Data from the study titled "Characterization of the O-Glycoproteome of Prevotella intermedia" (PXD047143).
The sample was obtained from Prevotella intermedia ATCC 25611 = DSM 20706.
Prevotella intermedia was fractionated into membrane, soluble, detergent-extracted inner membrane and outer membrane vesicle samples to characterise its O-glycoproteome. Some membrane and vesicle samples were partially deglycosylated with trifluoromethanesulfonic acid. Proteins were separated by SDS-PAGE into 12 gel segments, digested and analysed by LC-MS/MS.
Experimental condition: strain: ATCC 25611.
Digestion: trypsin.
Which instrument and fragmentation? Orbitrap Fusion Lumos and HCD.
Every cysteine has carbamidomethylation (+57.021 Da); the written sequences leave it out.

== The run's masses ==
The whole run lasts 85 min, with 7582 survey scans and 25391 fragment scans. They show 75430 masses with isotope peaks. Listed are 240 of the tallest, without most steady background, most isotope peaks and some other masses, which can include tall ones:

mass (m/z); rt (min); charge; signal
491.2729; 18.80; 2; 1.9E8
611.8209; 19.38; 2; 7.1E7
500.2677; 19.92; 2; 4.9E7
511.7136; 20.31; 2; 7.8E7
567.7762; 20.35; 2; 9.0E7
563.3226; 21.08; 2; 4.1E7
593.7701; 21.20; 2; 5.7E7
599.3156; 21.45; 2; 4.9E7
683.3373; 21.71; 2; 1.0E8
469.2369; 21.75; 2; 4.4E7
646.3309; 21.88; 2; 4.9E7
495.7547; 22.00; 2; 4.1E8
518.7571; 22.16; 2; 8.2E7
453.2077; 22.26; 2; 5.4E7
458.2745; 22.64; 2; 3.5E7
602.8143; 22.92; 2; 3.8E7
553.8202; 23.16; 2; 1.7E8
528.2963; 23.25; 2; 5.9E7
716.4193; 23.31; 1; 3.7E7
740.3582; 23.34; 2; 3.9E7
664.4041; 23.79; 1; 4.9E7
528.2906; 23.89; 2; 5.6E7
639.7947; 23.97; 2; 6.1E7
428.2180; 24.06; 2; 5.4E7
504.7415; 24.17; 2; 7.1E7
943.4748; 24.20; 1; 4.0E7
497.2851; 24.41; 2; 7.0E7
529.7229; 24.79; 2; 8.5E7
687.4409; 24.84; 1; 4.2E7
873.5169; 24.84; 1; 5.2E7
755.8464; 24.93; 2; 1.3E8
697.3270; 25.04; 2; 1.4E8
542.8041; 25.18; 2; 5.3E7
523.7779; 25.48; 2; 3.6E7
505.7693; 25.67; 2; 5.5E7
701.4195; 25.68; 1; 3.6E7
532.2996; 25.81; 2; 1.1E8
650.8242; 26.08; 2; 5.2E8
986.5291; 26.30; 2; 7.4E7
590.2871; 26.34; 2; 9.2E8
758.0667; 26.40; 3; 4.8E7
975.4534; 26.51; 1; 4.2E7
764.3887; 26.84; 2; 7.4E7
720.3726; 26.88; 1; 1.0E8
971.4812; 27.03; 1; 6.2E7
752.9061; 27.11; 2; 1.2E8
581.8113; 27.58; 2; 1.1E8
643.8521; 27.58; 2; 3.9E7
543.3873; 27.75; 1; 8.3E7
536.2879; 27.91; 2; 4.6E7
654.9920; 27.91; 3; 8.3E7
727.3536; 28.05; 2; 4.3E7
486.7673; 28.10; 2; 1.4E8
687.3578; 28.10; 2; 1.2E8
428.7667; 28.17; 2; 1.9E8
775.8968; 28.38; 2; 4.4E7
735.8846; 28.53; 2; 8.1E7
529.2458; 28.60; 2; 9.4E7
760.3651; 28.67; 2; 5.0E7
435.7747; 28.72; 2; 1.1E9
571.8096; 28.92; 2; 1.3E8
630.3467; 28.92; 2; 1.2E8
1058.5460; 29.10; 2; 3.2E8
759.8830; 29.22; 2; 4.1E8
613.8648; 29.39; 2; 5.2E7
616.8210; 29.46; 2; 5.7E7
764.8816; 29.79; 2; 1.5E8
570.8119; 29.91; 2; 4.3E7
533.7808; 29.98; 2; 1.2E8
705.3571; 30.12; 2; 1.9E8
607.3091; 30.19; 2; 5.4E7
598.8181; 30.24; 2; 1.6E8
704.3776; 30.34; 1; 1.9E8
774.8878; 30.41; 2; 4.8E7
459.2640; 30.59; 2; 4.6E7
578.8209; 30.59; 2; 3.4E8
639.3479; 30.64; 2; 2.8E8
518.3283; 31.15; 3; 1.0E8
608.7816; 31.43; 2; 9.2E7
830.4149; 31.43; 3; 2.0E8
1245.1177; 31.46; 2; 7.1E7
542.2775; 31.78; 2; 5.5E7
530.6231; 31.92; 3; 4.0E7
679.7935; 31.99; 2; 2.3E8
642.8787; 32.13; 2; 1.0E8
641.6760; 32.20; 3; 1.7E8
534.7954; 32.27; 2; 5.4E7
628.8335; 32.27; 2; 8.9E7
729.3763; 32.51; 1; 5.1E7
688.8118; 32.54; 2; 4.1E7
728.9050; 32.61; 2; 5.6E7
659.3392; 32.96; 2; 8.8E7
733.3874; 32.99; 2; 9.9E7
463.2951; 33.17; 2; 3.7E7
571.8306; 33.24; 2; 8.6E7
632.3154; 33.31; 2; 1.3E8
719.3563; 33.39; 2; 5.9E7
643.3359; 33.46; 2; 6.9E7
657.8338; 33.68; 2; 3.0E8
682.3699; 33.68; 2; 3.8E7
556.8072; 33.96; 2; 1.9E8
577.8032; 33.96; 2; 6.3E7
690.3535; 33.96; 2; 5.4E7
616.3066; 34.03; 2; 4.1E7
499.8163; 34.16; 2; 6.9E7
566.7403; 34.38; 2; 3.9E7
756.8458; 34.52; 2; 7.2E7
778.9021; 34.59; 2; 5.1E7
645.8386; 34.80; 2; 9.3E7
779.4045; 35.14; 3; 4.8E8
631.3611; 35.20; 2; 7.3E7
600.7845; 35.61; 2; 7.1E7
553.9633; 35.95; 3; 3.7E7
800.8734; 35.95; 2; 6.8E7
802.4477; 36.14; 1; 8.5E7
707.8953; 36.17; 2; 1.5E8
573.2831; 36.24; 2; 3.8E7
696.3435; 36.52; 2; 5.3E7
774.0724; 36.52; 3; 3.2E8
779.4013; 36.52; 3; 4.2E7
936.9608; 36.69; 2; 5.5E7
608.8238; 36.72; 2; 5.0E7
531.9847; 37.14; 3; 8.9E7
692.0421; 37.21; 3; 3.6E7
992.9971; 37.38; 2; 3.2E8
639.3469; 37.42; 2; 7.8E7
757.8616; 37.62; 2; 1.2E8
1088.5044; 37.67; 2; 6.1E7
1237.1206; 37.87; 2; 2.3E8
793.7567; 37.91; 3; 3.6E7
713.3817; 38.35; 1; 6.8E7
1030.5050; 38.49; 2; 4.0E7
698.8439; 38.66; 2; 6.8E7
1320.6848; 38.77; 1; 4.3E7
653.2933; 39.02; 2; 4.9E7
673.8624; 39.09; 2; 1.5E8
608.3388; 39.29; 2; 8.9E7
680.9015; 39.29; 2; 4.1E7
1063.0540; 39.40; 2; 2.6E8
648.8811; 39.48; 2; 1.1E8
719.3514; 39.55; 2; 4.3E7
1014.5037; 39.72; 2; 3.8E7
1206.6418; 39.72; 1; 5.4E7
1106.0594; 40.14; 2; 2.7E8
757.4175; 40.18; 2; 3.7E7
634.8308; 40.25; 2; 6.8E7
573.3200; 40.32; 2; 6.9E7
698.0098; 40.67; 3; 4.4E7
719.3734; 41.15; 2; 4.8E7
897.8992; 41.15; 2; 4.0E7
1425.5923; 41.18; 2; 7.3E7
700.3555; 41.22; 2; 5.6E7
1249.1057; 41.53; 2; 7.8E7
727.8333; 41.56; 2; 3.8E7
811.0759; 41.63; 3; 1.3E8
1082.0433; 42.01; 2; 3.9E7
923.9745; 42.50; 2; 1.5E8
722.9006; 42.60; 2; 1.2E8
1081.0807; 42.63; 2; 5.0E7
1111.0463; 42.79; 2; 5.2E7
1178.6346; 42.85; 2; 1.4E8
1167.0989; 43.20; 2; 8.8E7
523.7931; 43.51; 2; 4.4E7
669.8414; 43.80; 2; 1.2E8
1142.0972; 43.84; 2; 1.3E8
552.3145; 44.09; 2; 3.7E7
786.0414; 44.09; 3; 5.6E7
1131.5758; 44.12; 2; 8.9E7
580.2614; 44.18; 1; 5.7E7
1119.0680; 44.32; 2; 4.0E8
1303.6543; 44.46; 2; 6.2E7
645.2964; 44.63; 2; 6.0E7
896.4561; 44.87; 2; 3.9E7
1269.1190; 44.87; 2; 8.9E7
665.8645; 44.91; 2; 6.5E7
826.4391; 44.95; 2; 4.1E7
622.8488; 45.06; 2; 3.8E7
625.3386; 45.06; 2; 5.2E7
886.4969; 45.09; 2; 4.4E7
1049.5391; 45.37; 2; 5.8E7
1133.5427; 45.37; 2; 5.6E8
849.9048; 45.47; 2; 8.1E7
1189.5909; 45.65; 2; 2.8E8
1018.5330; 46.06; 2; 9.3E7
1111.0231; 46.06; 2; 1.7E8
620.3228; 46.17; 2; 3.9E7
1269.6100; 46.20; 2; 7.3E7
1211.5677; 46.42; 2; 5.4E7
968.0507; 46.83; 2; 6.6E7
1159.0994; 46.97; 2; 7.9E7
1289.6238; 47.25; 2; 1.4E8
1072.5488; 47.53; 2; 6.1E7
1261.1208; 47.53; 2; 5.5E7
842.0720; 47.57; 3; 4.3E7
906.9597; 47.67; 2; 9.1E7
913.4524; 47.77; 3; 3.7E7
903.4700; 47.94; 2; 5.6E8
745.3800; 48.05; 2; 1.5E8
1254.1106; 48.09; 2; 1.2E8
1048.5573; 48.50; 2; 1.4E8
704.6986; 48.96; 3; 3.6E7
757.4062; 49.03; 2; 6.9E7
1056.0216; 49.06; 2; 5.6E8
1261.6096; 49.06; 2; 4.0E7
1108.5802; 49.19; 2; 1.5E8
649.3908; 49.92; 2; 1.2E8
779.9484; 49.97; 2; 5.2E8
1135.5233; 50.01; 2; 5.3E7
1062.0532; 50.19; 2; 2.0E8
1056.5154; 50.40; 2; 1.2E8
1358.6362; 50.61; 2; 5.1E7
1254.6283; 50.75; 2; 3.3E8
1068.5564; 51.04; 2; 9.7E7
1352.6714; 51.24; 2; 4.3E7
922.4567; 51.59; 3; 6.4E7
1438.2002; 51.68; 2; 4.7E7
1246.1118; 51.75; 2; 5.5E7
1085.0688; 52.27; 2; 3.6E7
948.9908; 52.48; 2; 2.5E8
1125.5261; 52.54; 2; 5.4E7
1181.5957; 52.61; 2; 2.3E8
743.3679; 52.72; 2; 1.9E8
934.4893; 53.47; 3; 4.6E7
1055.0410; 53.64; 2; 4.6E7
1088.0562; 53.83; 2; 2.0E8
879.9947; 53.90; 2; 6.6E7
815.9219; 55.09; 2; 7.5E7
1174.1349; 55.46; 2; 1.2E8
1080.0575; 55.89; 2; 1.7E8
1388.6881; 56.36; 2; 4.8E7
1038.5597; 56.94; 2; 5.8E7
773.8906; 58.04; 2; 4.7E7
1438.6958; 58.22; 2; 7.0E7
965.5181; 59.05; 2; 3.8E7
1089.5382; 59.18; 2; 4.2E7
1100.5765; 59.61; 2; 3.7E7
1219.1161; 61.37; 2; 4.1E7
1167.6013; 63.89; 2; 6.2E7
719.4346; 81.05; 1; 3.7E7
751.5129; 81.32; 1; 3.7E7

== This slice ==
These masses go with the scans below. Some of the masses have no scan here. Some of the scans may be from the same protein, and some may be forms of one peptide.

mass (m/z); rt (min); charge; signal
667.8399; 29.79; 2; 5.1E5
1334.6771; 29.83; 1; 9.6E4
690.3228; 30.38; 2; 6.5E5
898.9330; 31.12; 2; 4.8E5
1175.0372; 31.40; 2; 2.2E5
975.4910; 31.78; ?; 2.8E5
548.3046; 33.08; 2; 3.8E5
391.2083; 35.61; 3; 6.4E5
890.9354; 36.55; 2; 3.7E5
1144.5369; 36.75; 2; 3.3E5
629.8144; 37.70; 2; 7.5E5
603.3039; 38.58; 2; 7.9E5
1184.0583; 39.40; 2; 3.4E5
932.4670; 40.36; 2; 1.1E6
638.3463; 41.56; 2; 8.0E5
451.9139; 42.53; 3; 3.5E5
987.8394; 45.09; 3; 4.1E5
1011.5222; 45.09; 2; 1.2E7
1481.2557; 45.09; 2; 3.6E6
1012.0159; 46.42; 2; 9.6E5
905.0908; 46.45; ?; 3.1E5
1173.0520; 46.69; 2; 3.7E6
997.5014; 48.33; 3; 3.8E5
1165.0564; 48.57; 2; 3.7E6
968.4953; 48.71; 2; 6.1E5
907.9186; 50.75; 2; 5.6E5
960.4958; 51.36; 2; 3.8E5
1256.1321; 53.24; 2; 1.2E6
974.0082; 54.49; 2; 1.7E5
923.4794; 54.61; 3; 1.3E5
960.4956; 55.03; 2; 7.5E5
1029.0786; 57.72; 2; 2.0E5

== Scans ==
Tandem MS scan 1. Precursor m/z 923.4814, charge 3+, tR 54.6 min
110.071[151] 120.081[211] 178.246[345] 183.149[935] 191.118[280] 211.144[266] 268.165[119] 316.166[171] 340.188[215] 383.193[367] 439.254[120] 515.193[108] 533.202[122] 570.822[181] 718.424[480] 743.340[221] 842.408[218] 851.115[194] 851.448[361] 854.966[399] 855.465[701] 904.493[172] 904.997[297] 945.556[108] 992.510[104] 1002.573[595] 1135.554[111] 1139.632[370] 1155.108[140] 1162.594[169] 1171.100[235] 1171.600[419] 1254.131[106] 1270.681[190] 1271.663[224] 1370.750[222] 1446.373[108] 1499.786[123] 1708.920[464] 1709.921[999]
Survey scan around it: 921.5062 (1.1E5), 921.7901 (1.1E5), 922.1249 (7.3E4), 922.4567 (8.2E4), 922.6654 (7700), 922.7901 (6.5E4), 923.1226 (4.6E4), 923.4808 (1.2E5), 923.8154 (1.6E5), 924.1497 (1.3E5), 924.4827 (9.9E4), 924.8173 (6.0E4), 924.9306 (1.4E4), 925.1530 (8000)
Peaks accounted for: y6 718.42; y8 945.56; y9 1002.57; y10 1139.63; y11 1270.68; y15 1708.92; y15^2 854.97; y16^2 904.49; b3 316.17; a2 191.12; int. PIG 268.17; int. PIE 340.19; int. PIGD 383.19; int. VPIE 439.25; immonium H 110.07; immonium F 120.08; y15^2+i 855.47; y16^2+i 905.00
Sequence: AFPIGDCTVVPIEVMHGNLPILGYR (0.90)

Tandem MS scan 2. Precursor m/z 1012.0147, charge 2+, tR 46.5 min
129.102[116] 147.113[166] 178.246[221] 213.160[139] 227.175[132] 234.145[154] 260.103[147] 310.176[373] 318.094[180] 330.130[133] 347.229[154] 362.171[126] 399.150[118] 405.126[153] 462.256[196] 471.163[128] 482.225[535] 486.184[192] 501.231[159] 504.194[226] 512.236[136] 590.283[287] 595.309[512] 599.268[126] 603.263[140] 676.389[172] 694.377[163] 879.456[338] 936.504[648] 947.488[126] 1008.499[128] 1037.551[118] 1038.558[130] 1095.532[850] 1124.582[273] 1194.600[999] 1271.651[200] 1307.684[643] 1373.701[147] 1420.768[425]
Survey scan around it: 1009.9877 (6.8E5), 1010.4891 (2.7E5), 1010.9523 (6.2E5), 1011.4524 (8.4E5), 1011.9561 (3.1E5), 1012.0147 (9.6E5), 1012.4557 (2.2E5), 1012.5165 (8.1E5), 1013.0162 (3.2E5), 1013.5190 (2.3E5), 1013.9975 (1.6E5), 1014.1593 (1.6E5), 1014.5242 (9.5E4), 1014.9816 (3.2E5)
Peaks accounted for: y1 147.11; y2 310.18; y4 482.23; y5 595.31; y6 694.38; y8 879.46; y9 1008.50; y10 1095.53; y11 1194.60; y12 1307.68; y13 1420.77; b5 504.19; b6 603.26; y1-H2O 129.10; b5-H2O 486.18; int. VL 213.16; int. LI 227.18; int. SN[+0.9840]D 318.09; int. N[+0.9840]DV 330.13; int. SSN[+0.9840]D 405.13
Sequence: VSSN[+0.9840]DVLIVSEGQVIGDYK (0.95)

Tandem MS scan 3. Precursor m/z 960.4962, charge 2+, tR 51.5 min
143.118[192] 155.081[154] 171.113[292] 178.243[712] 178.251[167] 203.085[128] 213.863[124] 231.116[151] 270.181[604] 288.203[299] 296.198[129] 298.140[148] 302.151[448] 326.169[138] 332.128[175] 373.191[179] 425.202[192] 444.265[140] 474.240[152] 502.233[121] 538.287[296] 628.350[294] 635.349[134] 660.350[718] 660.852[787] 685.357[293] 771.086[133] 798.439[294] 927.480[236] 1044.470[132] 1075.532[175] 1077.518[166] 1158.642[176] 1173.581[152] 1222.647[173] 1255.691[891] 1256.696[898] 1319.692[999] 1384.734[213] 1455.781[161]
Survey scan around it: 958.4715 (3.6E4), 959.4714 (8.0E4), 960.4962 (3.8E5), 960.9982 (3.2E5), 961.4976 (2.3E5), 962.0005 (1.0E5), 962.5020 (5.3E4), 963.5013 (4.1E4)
Peaks accounted for: y5 635.35; y10 1222.65; y11 1319.69; y11^2 660.35; b2 171.11; b3 270.18; y10-CH4SO 1158.64; y11-CH4SO 1255.69; y11-CH4SO^2 628.35; y12-CH4SO 1384.73; y13-CH4SO 1455.78; a2 143.12; int. AEP 298.14; int. VMA 302.15; int. MAE 332.13; int. EPPT 425.20; int. PPTEL 538.29; int. PPTELF 685.36; y11^2+i 660.85; y11-CH4SO+i 1256.70
Sequence: GIVMAEPPTELFIEM[+15.9949]VK (0.90)

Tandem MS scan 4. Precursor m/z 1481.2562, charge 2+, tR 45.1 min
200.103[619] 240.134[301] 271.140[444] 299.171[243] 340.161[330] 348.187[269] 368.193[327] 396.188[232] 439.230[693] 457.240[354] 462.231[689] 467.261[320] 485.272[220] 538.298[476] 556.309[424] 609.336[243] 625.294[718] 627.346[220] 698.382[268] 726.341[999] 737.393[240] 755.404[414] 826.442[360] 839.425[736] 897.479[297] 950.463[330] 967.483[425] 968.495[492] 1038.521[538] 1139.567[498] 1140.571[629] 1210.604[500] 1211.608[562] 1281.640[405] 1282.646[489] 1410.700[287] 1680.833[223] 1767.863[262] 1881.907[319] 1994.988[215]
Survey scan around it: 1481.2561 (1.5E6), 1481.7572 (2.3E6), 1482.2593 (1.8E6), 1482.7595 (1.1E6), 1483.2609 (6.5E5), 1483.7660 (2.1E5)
Peaks accounted for: y3 348.19; y4 462.23; y5 625.29; y6 726.34; y7 839.43; y8 967.48; y9 1038.52; y10 1139.57; y11 1210.60; y12 1281.64; b2 200.10; b3 271.14; b5 457.24; b6 556.31; b8 755.40; b9 826.44; b10 897.48; y8-NH3 950.46; b4-H2O 340.16; b5-H2O 439.23; b6-H2O 538.30; b8-H2O 737.39; int. VQA 299.17; y10+i 1140.57; y11+i 1211.61; y12+i 1282.65
Sequence: AQASVVQAAAALNSAQAQAATAQLTYNNSK (0.95)

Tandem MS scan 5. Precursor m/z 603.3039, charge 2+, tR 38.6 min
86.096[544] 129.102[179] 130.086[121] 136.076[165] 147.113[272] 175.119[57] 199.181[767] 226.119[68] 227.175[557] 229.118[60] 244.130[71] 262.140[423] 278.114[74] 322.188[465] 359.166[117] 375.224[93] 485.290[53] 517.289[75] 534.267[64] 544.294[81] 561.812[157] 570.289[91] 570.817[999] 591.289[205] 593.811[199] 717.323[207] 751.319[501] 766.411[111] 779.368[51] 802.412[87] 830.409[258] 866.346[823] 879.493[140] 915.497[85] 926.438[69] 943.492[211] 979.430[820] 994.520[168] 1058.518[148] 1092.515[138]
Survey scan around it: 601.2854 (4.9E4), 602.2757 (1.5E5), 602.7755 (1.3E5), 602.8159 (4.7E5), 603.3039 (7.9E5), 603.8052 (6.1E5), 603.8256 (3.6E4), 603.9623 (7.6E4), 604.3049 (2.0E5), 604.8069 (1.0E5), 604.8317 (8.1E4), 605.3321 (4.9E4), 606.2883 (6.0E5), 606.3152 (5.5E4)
Peaks accounted for: y1 175.12; y2 322.19; y4 534.27; y5 591.29; y6 751.32; y7 866.35; y8 979.43; y9 1092.52; b2 227.18; a2 199.18; int. ID 229.12; immonium L/I 86.10
Sequence: ILIDCGPDFR (0.99)

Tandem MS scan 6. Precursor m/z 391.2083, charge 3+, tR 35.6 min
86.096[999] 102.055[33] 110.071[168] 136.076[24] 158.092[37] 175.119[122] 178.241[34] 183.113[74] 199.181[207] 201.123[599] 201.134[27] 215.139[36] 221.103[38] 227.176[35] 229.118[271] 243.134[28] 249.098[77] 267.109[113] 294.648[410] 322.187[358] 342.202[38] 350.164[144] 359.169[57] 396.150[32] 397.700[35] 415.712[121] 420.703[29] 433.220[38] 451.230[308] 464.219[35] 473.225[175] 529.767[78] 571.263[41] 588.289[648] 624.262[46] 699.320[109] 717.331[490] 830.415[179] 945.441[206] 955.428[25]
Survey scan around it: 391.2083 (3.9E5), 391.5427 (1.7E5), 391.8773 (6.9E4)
Peaks accounted for: y1 175.12; y2 322.19; y3 451.23; y4 588.29; y4^2 294.65; y5 717.33; y5^2 359.17; y6 830.42; y6^2 415.71; y7 945.44; y7^2 473.23; y8^2 529.77; b2 227.18; b3 342.20; y1-NH3 158.09; y3-H2O 433.22; y4-NH3 571.26; y5-H2O 699.32; y5-H2O^2 350.16; y7-H2O^2 464.22; a2 199.18; int. LD-CO 201.12; int. LE-CO 215.14; int. LD 229.12; int. LE 243.13; int. EH-H2O 249.10; int. EH 267.11; int. EHE 396.15; immonium L/I 86.10; immonium E 102.06; immonium H 110.07
Sequence: ILDLEHEFR (0.99)

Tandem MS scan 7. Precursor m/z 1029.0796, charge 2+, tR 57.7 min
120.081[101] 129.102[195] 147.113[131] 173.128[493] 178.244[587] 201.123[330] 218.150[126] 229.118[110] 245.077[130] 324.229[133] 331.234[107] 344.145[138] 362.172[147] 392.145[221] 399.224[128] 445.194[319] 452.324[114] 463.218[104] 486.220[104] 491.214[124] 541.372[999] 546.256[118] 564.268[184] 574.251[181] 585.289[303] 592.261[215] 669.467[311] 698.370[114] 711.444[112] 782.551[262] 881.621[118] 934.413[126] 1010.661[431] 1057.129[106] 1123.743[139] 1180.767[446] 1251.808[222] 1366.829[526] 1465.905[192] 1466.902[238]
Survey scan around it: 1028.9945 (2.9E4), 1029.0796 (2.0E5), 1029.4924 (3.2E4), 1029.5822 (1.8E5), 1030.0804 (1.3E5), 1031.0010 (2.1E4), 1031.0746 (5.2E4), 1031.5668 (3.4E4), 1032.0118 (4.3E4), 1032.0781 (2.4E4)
Peaks accounted for: y1 147.11; y2 218.15; y3 331.23; y5 541.37; y6 669.47; y7 782.55; y8 881.62; y9 1010.66; y10 1123.74; y11 1180.77; y12 1251.81; y13 1366.83; y14 1465.91; b2 201.12; b4 445.19; b5 592.26; b9 934.41; y1-H2O 129.10; b5-H2O 574.25; a2 173.13; a5 564.27; int. VE 229.12; int. ED 245.08; int. PII 324.23; int. VED 344.15; int. DFV 362.17; int. EDF 392.15; int. GIEV 399.22; int. LKPI 452.32; int. VEDF 491.21; immonium F 120.08; y14+i 1466.90
Sequence: TVEDFVDAGIEVLKPIIAK (0.99)

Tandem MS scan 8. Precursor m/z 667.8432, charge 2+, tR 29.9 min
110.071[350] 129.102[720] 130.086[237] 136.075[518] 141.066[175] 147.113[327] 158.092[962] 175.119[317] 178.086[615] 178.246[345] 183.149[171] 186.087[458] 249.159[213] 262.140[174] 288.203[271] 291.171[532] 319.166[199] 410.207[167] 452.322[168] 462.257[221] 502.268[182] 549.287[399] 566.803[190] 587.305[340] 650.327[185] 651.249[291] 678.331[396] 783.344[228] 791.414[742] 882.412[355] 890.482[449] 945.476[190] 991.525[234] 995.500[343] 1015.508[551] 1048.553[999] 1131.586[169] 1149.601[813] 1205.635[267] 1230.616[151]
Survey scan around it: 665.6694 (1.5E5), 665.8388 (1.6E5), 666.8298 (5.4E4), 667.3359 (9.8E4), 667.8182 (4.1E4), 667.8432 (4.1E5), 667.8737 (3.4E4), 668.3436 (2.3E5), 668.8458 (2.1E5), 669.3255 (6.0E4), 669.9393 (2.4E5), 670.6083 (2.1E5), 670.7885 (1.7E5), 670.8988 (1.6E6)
Peaks accounted for: y1 147.11; y2 262.14; y4 462.26; y5 549.29; y6 678.33; y7 791.41; y8 890.48; y9 991.53; y10 1048.55; y11 1149.60; b2 186.09; y1-H2O 129.10; y1-NH3 130.09; y11-H2O 1131.59; a2 158.09
Sequence: NATGTVIESSLDK (0.99)

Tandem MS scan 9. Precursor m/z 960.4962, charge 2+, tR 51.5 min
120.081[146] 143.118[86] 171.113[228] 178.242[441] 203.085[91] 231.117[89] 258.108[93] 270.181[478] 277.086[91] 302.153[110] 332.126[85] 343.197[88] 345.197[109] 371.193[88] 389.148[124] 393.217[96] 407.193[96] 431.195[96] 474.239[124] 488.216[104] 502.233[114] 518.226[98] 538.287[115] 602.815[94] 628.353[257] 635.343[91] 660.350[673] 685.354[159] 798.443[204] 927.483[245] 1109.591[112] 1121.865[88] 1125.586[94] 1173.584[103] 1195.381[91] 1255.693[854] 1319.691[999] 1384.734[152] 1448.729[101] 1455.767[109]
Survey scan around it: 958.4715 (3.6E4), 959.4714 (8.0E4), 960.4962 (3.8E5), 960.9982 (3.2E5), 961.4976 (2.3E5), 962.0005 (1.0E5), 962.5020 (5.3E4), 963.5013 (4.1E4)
Same precursor as scan 3 and at about the same time. Shared peaks include that scan's b2, b3, y5, y11 and y11^2.
Peaks accounted for: y3 393.22; y5 635.34; y9 1125.59; y11 1319.69; y11^2 660.35; y12 1448.73; b2 171.11; b3 270.18; y10-H2O^2 602.82; y11-CH4SO 1255.69; y11-CH4SO^2 628.35; y12-CH4SO 1384.73; y13-CH4SO 1455.77; a2 143.12; int. MA 203.09; int. VM 231.12; int. EM[+15.9949] 277.09; int. VMA 302.15; int. MAE 332.13; int. VMAE 431.20; int. PPTEL 538.29; int. PPTELF 685.35; immonium F 120.08
Sequence: GIVMAEPPTELFIEM[+15.9949]VK (0.90)

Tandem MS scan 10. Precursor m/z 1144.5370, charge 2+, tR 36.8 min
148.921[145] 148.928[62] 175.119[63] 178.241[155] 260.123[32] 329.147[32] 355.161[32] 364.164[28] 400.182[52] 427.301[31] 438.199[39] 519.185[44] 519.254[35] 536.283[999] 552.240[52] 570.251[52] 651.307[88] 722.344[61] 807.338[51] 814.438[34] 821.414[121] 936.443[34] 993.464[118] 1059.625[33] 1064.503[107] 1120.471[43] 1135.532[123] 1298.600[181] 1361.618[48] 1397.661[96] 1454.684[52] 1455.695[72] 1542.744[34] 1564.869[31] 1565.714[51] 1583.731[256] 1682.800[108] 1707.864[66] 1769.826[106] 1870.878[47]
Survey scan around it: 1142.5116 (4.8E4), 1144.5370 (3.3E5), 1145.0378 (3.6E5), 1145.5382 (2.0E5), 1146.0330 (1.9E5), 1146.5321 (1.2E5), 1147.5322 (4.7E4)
Peaks accounted for: y1 175.12; y4 536.28; y5 651.31; y6 722.34; y7 821.41; y8 936.44; y9 993.46; y10 1064.50; y11 1135.53; y12 1298.60; y13 1397.66; y14 1454.68; y15 1583.73; y16 1682.80; y17 1769.83; y18 1870.88; y4-NH3 519.25; y15-H2O 1565.71; b4-H2O 329.15; b5-H2O 400.18; int. STA 260.12; y14+i 1455.70
Sequence: GTSTATSVEGVYAAGDVADPTYR (0.99)

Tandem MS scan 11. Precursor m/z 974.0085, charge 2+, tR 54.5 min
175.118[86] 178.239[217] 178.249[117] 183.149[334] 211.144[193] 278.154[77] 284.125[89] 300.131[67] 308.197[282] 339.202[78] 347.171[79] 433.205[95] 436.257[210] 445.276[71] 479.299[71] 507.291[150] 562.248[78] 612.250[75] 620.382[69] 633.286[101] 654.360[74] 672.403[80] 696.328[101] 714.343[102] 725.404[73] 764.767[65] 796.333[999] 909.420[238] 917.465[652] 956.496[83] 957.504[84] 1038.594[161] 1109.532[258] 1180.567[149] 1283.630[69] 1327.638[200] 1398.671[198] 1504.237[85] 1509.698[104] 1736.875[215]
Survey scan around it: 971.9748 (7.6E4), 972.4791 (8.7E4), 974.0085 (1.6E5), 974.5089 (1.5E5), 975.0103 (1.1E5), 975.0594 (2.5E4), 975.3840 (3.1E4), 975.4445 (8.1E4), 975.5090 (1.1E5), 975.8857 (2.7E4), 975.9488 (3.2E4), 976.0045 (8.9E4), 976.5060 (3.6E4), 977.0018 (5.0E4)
Peaks accounted for: y2 278.15; y5 612.25; y7 796.33; y8 909.42; y10 1109.53; y11 1180.57; y12 1327.64; y13 1398.67; y16 1736.88; y17^2 917.47; b2 211.14; b3 308.20; b6 620.38; b10 1038.59; y3-H2O 347.17; y14-NH3 1509.70; a2 183.15; int. PIQ 339.20; int. PPIQ 436.26; int. PPIQA 507.29; int. PPIQAF 654.36
Sequence: LPPIQAFASLLPSCSSMK (0.99)

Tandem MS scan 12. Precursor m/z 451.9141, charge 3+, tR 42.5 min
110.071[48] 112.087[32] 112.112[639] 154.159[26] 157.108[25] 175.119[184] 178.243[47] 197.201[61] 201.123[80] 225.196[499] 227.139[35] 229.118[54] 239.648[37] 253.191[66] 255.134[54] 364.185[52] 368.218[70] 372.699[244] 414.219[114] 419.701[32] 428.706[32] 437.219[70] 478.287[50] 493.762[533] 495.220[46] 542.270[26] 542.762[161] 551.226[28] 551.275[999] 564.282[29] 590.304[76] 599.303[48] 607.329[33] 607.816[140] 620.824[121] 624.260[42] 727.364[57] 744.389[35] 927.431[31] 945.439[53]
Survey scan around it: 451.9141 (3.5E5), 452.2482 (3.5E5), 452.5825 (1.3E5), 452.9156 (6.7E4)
Peaks accounted for: y1 175.12; y3 478.29; y3^2 239.65; y4 607.33; y5 744.39; y5^2 372.70; y6^2 437.22; y7^2 493.76; y8^2 551.28; y9^2 607.82; b2 253.19; b3 368.22; y1-H2O 157.11; y5-NH3 727.36; y5-NH3^2 364.19; y6-NH3^2 428.71; y8-H2O^2 542.27; y8-NH3^2 542.76; y9-NH3^2 599.30; a1 112.11; a2 225.20; int. LD-CO 201.12; int. LD 229.12; int. DLEH 495.22; immonium H 110.07; immonium R-NH3 112.09
Sequence: [+26.0157]-ILDLEHEFRR (0.85)

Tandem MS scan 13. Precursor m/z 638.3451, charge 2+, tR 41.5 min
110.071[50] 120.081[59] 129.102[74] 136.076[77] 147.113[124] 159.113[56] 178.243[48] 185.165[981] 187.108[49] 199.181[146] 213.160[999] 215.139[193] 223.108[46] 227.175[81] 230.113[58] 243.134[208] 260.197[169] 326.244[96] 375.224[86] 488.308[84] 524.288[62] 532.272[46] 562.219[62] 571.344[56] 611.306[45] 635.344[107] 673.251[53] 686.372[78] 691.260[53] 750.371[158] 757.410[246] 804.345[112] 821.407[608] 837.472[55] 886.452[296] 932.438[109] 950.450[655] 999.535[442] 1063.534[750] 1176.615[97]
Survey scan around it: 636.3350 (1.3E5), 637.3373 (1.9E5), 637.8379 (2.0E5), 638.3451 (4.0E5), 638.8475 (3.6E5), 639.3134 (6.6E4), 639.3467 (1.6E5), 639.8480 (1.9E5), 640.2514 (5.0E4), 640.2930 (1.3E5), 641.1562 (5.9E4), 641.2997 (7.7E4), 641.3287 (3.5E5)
Peaks accounted for: y1 147.11; y2 260.20; y3 375.22; y4 488.31; y5 635.34; y6 750.37; y7 821.41; y8 950.45; y9 1063.53; y9^2 532.27; y10 1176.62; b2 213.16; b3 326.24; y1-H2O 129.10; y5-CH4SO 571.34; y6-CH4SO 686.37; y7-CH4SO 757.41; y8-CH4SO 886.45; y8-H2O 932.44; y9-CH4SO 999.54; b8-CH4SO 837.47; a2 185.17; int. LL-CO 199.18; int. LE-CO 215.14; int. LL 227.18; int. LE 243.13
Sequence: VLLEADM[+15.9949]LDLK (0.99)

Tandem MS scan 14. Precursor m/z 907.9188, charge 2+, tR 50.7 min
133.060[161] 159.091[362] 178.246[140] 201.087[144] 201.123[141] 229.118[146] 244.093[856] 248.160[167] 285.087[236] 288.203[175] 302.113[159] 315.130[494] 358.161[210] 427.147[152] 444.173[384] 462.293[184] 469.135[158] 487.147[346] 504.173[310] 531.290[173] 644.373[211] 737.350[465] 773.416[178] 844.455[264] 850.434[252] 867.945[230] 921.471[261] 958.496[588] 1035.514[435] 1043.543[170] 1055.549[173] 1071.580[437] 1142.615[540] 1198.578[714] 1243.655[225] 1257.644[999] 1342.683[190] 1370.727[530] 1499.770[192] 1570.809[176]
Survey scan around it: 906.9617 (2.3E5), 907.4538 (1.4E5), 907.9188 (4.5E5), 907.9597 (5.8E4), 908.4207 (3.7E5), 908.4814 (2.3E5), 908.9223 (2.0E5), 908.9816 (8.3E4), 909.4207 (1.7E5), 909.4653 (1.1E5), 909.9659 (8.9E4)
Peaks accounted for: y2 248.16; y4 462.29; y6 737.35; y7 850.43; y8 921.47; y9 1035.51; y10 1198.58; b2 302.11; b4 504.17; immonium W 159.09
Sequence: WDSDIYNAICDTITK (0.99)

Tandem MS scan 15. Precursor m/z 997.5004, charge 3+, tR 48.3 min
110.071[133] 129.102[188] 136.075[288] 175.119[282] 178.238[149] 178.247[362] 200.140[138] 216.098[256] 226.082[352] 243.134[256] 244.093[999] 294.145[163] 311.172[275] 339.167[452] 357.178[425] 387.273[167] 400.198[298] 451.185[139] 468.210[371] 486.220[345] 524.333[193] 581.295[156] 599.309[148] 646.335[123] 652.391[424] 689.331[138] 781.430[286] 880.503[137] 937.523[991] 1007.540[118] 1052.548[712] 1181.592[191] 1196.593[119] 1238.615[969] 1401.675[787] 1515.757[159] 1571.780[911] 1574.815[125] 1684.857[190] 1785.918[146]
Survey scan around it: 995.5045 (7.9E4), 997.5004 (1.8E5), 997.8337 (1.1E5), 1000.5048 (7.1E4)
Peaks accounted for: y1 175.12; y3 387.27; y4 524.33; y6 652.39; y7 781.43; y8 880.50; y9 937.52; y10 1052.55; y11 1181.59; y12 1238.62; y13 1401.68; y15 1571.78; y16 1684.86; y17 1785.92; b2 244.09; b3 357.18; b4 486.22; b5 599.31; b2-H2O 226.08; b3-H2O 339.17; b4-H2O 468.21; b5-H2O 581.30; a2 216.10; int. IE 243.13; immonium H 110.07; immonium Y 136.08
Sequence: ENIEILYNTNTLGLYGEN[+0.9840]GVEGAHLVR isolated at M+1 (0.90)

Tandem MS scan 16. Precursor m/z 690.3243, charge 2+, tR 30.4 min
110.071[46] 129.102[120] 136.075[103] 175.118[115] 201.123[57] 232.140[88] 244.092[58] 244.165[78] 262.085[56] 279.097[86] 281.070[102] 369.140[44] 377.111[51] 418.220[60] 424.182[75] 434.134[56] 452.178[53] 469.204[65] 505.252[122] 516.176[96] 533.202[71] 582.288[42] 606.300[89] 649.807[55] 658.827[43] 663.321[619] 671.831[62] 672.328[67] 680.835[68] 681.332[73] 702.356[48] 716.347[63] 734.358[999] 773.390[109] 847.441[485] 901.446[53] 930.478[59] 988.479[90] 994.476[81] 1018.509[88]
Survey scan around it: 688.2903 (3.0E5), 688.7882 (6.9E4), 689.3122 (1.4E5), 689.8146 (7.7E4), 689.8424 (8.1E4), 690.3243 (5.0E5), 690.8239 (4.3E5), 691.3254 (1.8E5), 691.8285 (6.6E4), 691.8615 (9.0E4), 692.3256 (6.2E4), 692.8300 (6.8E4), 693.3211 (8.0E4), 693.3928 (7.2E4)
Peaks accounted for: y1 175.12; y2 232.14; y3 418.22; y4 505.25; y5 606.30; y6 663.32; y7 734.36; y8 847.44; y9 994.48; b5 533.20; y7-H2O 716.35; y9-CH4SO 930.48; b4-NH3 369.14; b5-CH4SO 469.20; b5-NH3 516.18; b6-CH4SO 582.29; a2 129.10; int. NM[+15.9949] 262.09; int. DNM[+15.9949] 377.11; int. GDNM[+15.9949] 434.13
Sequence: VGDNM[+15.9949]IAGTSWGR (0.99)
Apparently also in the isolation window: YDLSQAENNAVR, charge 2, m/z 690.33; its peaks: b2 279.10; y6 702.36; y7 773.39; y8 901.45; y9 988.48

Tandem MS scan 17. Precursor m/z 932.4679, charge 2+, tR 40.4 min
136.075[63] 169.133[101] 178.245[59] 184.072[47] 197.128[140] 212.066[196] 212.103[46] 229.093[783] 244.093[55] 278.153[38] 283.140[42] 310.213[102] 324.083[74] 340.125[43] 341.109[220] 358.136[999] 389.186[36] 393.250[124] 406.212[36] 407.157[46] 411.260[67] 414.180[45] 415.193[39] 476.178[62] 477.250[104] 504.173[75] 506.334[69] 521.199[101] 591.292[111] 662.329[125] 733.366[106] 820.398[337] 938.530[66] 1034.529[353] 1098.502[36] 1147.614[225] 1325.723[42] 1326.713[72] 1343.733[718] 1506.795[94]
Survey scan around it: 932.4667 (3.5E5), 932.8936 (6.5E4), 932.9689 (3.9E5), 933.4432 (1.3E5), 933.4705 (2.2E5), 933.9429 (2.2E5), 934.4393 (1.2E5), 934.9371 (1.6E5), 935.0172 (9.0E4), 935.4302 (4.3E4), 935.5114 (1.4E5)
Peaks accounted for: y2 278.15; y3 406.21; y4 477.25; y5 591.29; y6 662.33; y7 733.37; y8 820.40; y10 1034.53; y11 1147.61; y13 1343.73; y14 1506.80; b2 229.09; b3 358.14; b4 521.20; y3-NH3 389.19; y13-H2O 1325.72; y13-NH3 1326.71; b2-NH3 212.07; b3-H2O 340.13; b3-NH3 341.11; b4-NH3 504.17; int. PV-CO 169.13; int. PV 197.13; int. NE 244.09; int. PVI 310.21; int. NEY 407.16; int. PVIT 411.26; immonium Y 136.08
Sequence: NNEYPVITISAANAQMK (0.99)

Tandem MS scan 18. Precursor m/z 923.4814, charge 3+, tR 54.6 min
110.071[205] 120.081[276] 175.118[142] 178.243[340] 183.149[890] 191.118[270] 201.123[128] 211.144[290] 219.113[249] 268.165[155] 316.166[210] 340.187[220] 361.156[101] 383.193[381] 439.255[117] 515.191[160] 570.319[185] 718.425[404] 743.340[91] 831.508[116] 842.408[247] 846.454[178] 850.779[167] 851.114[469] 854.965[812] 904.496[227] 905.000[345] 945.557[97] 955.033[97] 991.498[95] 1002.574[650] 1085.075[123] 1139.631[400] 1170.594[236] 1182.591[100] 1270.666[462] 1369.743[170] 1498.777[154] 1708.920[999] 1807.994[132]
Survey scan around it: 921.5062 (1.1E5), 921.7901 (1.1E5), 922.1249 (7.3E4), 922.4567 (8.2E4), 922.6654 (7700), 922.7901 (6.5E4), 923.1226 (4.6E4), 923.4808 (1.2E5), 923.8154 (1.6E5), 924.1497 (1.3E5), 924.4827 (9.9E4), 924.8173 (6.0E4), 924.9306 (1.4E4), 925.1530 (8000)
Same precursor as scan 1 and at about the same time. The peaks in common include scan 1's b3, y6, y8, y9, y10, y15, y15^2 and y16^2.
Peaks accounted for: y1 175.12; y6 718.43; y7 831.51; y8 945.56; y9 1002.57; y10 1139.63; y10^2 570.32; y12 1369.74; y15 1708.92; y15^2 854.97; y16 1807.99; y16^2 904.50; y21^2 1170.59; y23^3 850.78; b2 219.11; b3 316.17; y15-NH3^2 846.45; a2 191.12; int. PI-CO 183.15; int. TV 201.12; int. PI 211.14; int. PIG 268.17; int. PIE 340.19; int. CTV 361.16; int. PIGD 383.19; int. VPIE 439.26; immonium H 110.07; immonium F 120.08; y23^3+i 851.11; y16^2+i 905.00
Sequence: AFPIGDCTVVPIEVMHGNLPILGYR (0.99)

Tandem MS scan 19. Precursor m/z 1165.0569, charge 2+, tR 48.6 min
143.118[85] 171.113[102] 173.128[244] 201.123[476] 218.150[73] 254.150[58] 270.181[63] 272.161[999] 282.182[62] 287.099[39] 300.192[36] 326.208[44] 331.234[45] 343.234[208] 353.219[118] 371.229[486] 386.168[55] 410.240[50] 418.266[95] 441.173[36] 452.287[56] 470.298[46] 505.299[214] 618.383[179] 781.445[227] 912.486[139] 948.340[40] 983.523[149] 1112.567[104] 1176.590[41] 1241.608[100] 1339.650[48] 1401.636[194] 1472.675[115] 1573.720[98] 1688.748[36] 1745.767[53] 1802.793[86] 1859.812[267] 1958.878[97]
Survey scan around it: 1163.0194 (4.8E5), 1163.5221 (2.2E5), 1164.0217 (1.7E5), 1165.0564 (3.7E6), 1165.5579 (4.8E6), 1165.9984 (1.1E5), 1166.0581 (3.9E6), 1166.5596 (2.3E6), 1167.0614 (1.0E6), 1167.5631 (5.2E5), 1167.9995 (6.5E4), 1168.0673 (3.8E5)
Peaks accounted for: y2 218.15; y3 331.23; y4 418.27; y5 505.30; y6 618.38; y7 781.45; y8 912.49; y9 983.52; y10 1112.57; y11 1241.61; y12 1401.64; y13 1472.68; y14 1573.72; y15 1688.75; y16 1745.77; y17 1802.79; y18 1859.81; y19 1958.88; b2 201.12; b3 272.16; b4 371.23; b5 470.30; b3-H2O 254.15; b4-H2O 353.22; b5-H2O 452.29; a2 173.13; a4 343.23; int. VA-CO 143.12; int. VA 171.11; int. VAV 270.18; int. GGGD 287.10
Sequence: TVAVVGGGDTACEEAMYLSSLAK (0.99)

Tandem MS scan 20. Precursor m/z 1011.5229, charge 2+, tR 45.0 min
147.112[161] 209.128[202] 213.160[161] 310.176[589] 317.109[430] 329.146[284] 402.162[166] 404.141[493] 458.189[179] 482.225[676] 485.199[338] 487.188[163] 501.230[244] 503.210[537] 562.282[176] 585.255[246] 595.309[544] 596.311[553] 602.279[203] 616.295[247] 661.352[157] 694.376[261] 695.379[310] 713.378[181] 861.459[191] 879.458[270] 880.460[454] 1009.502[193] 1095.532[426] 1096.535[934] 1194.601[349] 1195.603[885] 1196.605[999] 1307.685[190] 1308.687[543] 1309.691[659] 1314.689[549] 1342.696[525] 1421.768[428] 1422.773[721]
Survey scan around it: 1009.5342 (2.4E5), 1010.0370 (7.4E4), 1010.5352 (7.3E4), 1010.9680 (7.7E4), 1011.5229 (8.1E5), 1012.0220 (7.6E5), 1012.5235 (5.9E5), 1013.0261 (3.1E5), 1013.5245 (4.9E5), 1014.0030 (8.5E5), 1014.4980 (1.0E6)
Against scan 2, the neutral mass is about 0.98 Da lighter. Recurring here: scan 2's y2, y4, y5, y6, y8, y10, y11 and y12. Moved by the same mass: that scan's b5 to 503.21, b6 to 602.28.
Peaks accounted for: y1 147.11; y2 310.18; y4 482.23; y5 595.31; y6 694.38; y8 879.46; y10 1095.53; y11 1194.60; y12 1307.69; b5 503.21; b6 602.28; b5-H2O 485.20; b6-NH3 585.26; int. SND 317.11; int. NDV 329.15; int. SEGQ 402.16; int. SSND 404.14
Sequence: VSSNDVLIVSEGQVIGDYK (0.99)

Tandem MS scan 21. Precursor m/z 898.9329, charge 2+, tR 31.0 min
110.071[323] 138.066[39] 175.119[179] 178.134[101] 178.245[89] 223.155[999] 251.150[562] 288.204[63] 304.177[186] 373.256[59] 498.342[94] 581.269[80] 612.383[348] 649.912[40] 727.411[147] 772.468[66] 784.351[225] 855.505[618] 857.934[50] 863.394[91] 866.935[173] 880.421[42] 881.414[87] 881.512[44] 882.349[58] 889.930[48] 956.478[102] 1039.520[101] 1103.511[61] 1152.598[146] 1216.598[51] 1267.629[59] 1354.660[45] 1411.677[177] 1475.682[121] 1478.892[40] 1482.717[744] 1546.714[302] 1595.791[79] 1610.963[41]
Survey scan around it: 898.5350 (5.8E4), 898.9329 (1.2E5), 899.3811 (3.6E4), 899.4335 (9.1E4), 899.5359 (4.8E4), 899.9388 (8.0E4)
Peaks accounted for: y1 175.12; y2 288.20; y4 498.34; y5 612.38; y6 727.41; y8 956.48; y9 1103.51; y10 1216.60; y13 1475.68; y14 1546.71; b2 251.15; b6 581.27; y9-CH4SO 1039.52; y10-CH4SO 1152.60; y11-CH4SO 1267.63; y12-CH4SO 1354.66; y13-CH4SO 1411.68; y14-CH4SO 1482.72; b3-H2O 304.18; a2 223.16; precursor-CH4SO^2 866.94; precursor-H2O^2 889.93; immonium H 110.07
Sequence: HIAGSDLM[+15.9949]NDDNPIIR (0.99)

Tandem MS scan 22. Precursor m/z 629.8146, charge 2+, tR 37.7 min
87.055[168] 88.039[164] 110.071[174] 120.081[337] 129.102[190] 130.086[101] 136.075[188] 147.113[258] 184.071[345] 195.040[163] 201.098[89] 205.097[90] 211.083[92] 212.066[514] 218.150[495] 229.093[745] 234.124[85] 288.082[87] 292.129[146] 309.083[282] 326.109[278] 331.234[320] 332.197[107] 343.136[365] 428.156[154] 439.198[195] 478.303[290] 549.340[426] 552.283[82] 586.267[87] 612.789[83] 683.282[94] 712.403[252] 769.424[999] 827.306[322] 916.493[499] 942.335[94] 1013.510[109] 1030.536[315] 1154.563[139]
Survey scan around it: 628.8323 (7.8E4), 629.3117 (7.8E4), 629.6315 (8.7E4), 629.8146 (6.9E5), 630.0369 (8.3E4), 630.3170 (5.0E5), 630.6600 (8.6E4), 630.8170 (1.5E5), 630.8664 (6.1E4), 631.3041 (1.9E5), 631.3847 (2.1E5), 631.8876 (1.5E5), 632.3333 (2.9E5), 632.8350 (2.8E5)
Peaks accounted for: y1 147.11; y2 218.15; y3 331.23; y4 478.30; y5 549.34; y6 712.40; y7 769.42; y8 916.49; y9 1030.54; b2 229.09; b3 343.14; y1-H2O 129.10; y1-NH3 130.09; y9-NH3 1013.51; b2-H2O 211.08; b2-NH3 212.07; b3-NH3 326.11; a1 87.06; a2 201.10; int. FG 205.10; int. GYA 292.13; int. AFI 332.20; int. FGYA 439.20; immonium F 120.08; immonium Y 136.08
Sequence: NNNFGYAFIAK (0.99)

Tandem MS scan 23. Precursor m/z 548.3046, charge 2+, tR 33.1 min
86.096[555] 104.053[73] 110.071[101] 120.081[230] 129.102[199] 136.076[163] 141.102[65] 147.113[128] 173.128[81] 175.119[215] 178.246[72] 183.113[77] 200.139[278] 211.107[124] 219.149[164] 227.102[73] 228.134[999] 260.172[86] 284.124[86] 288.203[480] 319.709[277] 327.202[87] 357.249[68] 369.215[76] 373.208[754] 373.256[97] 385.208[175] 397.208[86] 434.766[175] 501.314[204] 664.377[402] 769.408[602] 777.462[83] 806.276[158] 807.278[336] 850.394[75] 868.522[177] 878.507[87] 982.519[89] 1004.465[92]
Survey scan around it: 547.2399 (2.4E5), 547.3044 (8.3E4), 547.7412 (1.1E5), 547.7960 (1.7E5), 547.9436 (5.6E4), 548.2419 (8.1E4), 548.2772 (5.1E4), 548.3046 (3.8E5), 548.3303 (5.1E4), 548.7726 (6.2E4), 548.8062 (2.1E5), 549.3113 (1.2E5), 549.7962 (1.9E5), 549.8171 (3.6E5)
Peaks accounted for: y1 147.11; y3 373.21; y7 769.41; y7^2 385.21; y9 982.52; b2 228.13; b3 327.20; y1-H2O 129.10; b2-NH3 211.11; a2 200.14; int. PE 227.10; int. PDA 284.12; int. PDAI 397.21; immonium L/I 86.10
Sequence: INVPDAIPEK (0.99)

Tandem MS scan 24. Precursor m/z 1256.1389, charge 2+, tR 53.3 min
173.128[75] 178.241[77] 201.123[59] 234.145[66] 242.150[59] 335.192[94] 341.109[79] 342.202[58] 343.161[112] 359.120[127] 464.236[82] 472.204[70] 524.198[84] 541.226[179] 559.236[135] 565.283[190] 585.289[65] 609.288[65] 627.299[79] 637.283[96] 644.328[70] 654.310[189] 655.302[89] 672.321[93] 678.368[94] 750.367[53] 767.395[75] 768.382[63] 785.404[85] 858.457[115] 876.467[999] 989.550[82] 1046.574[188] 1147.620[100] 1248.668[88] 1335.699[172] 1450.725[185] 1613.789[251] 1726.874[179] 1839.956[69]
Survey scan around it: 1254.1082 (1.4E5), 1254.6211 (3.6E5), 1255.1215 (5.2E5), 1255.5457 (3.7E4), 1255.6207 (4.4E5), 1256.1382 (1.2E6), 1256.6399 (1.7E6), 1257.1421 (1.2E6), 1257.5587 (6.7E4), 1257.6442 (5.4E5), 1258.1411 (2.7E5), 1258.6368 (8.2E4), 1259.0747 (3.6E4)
Peaks accounted for: y2 234.15; y3 335.19; y4 464.24; y5 565.28; y6 678.37; y8 876.47; y9 989.55; y10 1046.57; y11 1147.62; y12 1248.67; y13 1335.70; y14 1450.73; y15 1613.79; y16 1726.87; y17 1839.96; b2 201.12; b5 559.24; b6 672.32; b7 785.40; y8-H2O 858.46; b5-H2O 541.23; b6-H2O 654.31; b7-H2O 767.40; b7-NH3 768.38; a2 173.13; a6 644.33; int. END-H2O 341.11; int. DLL 342.20; int. NDL 343.16; int. END 359.12; int. IEND 472.20
Sequence: SIENDLLLYDSTTGLPTLTETSK (0.99)

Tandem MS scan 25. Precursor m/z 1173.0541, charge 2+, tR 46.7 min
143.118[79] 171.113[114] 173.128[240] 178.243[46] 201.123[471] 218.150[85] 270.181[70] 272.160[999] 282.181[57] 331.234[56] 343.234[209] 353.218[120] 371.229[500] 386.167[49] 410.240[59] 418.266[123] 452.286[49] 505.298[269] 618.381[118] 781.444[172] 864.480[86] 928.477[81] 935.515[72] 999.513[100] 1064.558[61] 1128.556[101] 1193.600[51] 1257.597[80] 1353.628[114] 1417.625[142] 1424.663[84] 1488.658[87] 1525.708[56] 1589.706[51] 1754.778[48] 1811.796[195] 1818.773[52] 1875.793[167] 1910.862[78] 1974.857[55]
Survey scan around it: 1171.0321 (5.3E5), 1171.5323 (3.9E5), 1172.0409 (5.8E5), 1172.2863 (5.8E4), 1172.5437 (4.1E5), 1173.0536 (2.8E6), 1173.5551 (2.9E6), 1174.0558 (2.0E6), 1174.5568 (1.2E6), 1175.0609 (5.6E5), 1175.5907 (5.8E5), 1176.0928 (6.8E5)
Against scan 19, this peptide measures about 15.99 Da heavier. The peaks in common include that scan's b3, b4, y2, y3, y4, y5, y6 and y7. Shifted by that mass: scan 19's y9 to 999.51, y10 to 1128.56, y11 to 1257.60, y13 to 1488.66, y14 to 1589.71.
Peaks accounted for: y2 218.15; y3 331.23; y4 418.27; y5 505.30; y6 618.38; y7 781.44; y9 999.51; y10 1128.56; y11 1257.60; y13 1488.66; y14 1589.71; y17 1818.77; y18 1875.79; y19 1974.86; b2 201.12; b3 272.16; b4 371.23; b11 928.48; b15 1417.63; y8-CH4SO 864.48; y9-CH4SO 935.52; y10-CH4SO 1064.56; y11-CH4SO 1193.60; y12-CH4SO 1353.63; y13-CH4SO 1424.66; y14-CH4SO 1525.71; y17-CH4SO 1754.78; y18-CH4SO 1811.80; b4-H2O 353.22; b5-H2O 452.29; a2 173.13; a4 343.23; int. VA-CO 143.12; int. VA 171.11; int. VAV 270.18
Sequence: TVAVVGGGDTACEEAM[+15.9949]YLSSLAK (0.99)

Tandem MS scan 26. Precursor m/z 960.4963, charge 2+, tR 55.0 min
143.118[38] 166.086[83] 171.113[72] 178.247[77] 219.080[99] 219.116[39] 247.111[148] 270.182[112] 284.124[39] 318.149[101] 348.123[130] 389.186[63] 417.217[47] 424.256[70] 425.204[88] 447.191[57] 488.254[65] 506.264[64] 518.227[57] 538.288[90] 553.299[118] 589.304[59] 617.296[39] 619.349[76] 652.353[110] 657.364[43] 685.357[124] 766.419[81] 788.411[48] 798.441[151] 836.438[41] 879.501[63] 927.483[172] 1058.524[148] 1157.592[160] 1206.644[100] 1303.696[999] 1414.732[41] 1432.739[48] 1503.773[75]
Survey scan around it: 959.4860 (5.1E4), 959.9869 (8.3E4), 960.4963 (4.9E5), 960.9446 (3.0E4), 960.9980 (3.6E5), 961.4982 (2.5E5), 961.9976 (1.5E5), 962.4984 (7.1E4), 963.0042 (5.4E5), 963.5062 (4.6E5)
Peaks accounted for: y4 506.26; y5 619.35; y6 766.42; y7 879.50; y10 1206.64; y11 1303.70; y11^2 652.35; y12 1432.74; y13 1503.77; b2 171.11; b3 270.18; b4 417.22; b5 488.25; b6 617.30; b13 1414.73; b5-CH4SO 424.26; b6-CH4SO 553.30; a2 143.12; a6 589.30; int. M[+15.9949]A 219.08; int. VM[+15.9949]-CO 219.12; int. VM[+15.9949] 247.11; int. VM[+15.9949]A 318.15; int. M[+15.9949]AE 348.12; int. EPPT 425.20; int. VM[+15.9949]AE 447.19; int. PPTEL 538.29; int. PPTELF 685.36
Sequence: GIVM[+15.9949]AEPPTELFIEMVK (0.99)

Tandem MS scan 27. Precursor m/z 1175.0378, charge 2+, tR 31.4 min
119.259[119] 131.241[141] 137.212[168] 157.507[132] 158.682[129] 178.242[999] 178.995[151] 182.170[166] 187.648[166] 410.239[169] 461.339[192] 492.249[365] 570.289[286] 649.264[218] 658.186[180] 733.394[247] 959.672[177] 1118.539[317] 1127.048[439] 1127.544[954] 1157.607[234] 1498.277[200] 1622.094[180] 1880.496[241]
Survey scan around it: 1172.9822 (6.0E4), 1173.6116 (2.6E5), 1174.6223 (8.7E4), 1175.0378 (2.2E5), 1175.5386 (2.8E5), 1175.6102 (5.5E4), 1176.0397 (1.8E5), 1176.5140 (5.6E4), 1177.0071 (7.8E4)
Peaks accounted for: -
Sequence: no confident match

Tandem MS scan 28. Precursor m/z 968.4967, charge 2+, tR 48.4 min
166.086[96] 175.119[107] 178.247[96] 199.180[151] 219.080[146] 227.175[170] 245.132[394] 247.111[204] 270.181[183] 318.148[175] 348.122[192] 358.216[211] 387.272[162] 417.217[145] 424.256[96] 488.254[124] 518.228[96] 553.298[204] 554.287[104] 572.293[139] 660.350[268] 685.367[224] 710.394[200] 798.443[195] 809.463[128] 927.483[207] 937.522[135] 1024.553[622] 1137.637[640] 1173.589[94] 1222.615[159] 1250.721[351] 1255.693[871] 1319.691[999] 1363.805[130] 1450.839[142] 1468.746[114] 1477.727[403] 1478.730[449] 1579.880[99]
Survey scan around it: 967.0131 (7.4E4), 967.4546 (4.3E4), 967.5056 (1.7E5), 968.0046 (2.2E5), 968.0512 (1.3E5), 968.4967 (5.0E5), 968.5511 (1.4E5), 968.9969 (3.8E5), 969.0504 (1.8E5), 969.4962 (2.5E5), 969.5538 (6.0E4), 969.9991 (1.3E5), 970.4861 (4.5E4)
Relative to scan 26, this peptide measures about 16.00 Da heavier. Shared peaks include that scan's b3, b4 and b5. Moved by the same mass, divided by the ion's charge: scan 26's y11 to 1319.69, y11^2 to 660.35.
Peaks accounted for: y11 1319.69; y11^2 660.35; b3 270.18; b4 417.22; b5 488.25; y9-H2O^2 554.29; y11-CH4SO 1255.69; b5-CH4SO 424.26; b6-CH4SO 553.30; int. VM[+15.9949]A 318.15; int. M[+15.9949]AE 348.12
Sequence: GIVM[+15.9949]AEPPTELFIEM[+15.9949]VK (0.90)

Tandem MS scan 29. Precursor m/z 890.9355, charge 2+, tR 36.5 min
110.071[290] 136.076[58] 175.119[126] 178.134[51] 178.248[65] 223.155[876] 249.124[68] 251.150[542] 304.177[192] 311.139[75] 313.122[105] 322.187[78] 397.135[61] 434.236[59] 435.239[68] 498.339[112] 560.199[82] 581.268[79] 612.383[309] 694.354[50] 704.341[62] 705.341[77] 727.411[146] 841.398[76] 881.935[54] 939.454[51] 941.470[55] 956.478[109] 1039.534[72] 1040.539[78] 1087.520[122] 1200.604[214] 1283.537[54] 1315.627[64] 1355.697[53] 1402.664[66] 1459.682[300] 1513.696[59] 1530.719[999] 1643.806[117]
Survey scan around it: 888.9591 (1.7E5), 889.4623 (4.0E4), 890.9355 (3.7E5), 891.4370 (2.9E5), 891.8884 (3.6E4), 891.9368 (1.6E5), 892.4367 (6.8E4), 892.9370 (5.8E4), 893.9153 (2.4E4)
Relative to scan 21, the neutral mass is about 15.99 Da lighter. Shared peaks include that scan's b2, b6, y1, y4, y5, y6 and y8. Shifted by that mass: scan 21's y9 to 1087.52, y10 to 1200.60, y13 to 1459.68, y14 to 1530.72.
Peaks accounted for: y1 175.12; y4 498.34; y5 612.38; y6 727.41; y8 956.48; y9 1087.52; y10 1200.60; y11 1315.63; y12 1402.66; y13 1459.68; y14 1530.72; y15 1643.81; b2 251.15; b3 322.19; b6 581.27; b7 694.35; b12 1283.54; y8-NH3 939.45; y14-NH3 1513.70; b3-H2O 304.18; a2 223.16; precursor-H2O^2 881.94; immonium H 110.07
Sequence: HIAGSDLMNDDNPIIR (0.99)

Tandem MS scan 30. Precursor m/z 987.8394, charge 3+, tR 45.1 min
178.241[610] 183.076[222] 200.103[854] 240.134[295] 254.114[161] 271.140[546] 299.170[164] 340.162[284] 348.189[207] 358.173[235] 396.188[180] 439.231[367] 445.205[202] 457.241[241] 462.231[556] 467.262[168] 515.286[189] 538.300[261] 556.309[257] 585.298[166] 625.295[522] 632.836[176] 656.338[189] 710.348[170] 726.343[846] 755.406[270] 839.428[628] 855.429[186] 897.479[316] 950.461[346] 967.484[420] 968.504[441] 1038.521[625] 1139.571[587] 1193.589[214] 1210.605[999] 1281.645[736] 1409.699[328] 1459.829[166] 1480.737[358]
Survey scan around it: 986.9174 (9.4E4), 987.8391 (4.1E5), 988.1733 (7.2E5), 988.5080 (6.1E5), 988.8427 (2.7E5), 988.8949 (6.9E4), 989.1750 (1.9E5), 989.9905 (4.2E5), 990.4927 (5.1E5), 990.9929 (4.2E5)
Same neutral mass as scan 4, at another charge and at about the same time. Recurring here: scan 4's y5, y6, y7, y8, y9, y10, y11 and y12.
Peaks accounted for: y3 348.19; y4 462.23; y5 625.30; y6 726.34; y7 839.43; y8 967.48; y9 1038.52; y10 1139.57; y11 1210.61; y12 1281.65; y13 1409.70; y14 1480.74; b2 200.10; b3 271.14; b4 358.17; b5 457.24; b6 556.31; b8 755.41; b10 897.48; y4-NH3 445.21; y8-NH3 950.46; y11-NH3 1193.59; b2-NH3 183.08; b3-NH3 254.11; b4-H2O 340.16; b5-H2O 439.23; b6-H2O 538.30; int. VQA 299.17
Sequence: AQASVVQAAAALNSAQAQAATAQLTYNNSK (0.99)

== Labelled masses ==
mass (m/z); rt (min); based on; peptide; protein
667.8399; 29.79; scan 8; NATGTVIESSLDK; infB
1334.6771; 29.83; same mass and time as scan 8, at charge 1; NATGTVIESSLDK; infB
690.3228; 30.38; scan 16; VGDNM[+15.9949]IAGTSWGR; infB
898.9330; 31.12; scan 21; HIAGSDLM[+15.9949]NDDNPIIR; Phosphoenolpyruvate carboxykinase (A0A1P8JK91)
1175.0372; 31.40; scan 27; no label; -
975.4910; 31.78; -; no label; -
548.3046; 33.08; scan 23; INVPDAIPEK; N-acetyltransferase (A0A2G9IH58)
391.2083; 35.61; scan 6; ILDLEHEFR; AraC family transcriptional regulator (A0A0H5B2G7)
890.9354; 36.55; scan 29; HIAGSDLMNDDNPIIR; Phosphoenolpyruvate carboxykinase (A0A1P8JK91)
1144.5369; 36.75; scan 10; GTSTATSVEGVYAAGDVADPTYR; trxB
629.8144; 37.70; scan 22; NNNFGYAFIAK; Phosphoenolpyruvate carboxykinase (A0A1P8JK91)
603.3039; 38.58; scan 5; ILIDCGPDFR; Lipoate--protein ligase (A0A2D3LA53)
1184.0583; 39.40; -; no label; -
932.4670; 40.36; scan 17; NNEYPVITISAANAQMK; Efflux transporter periplasmic adaptor subunit (A0A2A6EG08)
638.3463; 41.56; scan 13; VLLEADM[+15.9949]LDLK; infB
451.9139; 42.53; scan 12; [+26.0157]-ILDLEHEFRR; AraC family transcriptional regulator (A0A0H5B2G7)
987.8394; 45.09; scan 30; AQASVVQAAAALNSAQAQAATAQLTYNNSK; Efflux transporter periplasmic adaptor subunit (A0A2A6EG08)
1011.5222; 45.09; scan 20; VSSNDVLIVSEGQVIGDYK; AraC family transcriptional regulator (A0A0H5B2G7)
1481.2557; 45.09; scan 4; AQASVVQAAAALNSAQAQAATAQLTYNNSK; Efflux transporter periplasmic adaptor subunit (A0A2A6EG08)
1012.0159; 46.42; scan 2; VSSN[+0.9840]DVLIVSEGQVIGDYK; AraC family transcriptional regulator (A0A0H5B2G7)
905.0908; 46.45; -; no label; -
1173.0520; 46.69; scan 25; TVAVVGGGDTACEEAM[+15.9949]YLSSLAK; trxB
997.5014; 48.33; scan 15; ENIEILYNTNTLGLYGEN[+0.9840]GVEGAHLVR isolated at M+1; trxB
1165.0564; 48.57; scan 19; TVAVVGGGDTACEEAMYLSSLAK; trxB
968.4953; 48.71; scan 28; GIVM[+15.9949]AEPPTELFIEM[+15.9949]VK; Branched-chain-amino-acid aminotransferase (A0A2A6EJ64)
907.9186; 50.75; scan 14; WDSDIYNAICDTITK; Phosphoenolpyruvate carboxykinase (A0A1P8JK91)
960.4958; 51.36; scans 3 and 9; GIVMAEPPTELFIEM[+15.9949]VK; Branched-chain-amino-acid aminotransferase (A0A2A6EJ64)
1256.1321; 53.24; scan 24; SIENDLLLYDSTTGLPTLTETSK; AraC family transcriptional regulator (A0A0H5B2G7)
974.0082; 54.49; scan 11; LPPIQAFASLLPSCSSMK; Phosphoenolpyruvate carboxykinase (A0A1P8JK91)
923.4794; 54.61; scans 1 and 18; AFPIGDCTVVPIEVMHGNLPILGYR; Lipoate--protein ligase (A0A2D3LA53)
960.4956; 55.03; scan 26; GIVM[+15.9949]AEPPTELFIEMVK; Branched-chain-amino-acid aminotransferase (A0A2A6EJ64)
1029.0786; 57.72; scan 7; TVEDFVDAGIEVLKPIIAK; Glucokinase (A0A2D3L8G6)

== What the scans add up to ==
- Scans 1, 5 and 18: 2 peptides of Lipoate--protein ligase (CTM62_12000, A0A2D3LA53). These scans cover residues 47-56 and 136-160 of its 253 residues.
- Scans 2, 6, 12, 20 and 24: 4 peptides of AraC family transcriptional regulator (CLI71_04715, A0A0H5B2G7). These scans cover residues 18-40, 65-83 and 144-153 of its 288 residues.
- Scans 4, 17 and 30: 2 peptides of Efflux transporter periplasmic adaptor subunit (CLI71_05365, A0A2A6EG08). These scans cover residues 30-46 and 115-144 of its 445 residues.
- Scans 8, 13 and 16: 3 peptides of Translation initiation factor IF-2 (infB, A0AAJ3VBH2). These scans cover residues 618-628, 634-646 and 663-675 of its 959 residues.
- Scans 10, 15, 19 and 25: 3 peptides of Thioredoxin reductase (trxB, A0A0T7AQ09). These scans cover residues 146-168, 193-219 and 265-287 of its 313 residues.
- Scans 11, 14, 21, 22 and 29: 4 peptides of Phosphoenolpyruvate carboxykinase (CTI16_06145, A0A1P8JK91). These scans cover residues 150-160, 175-190 and 234-266 of its 296 residues.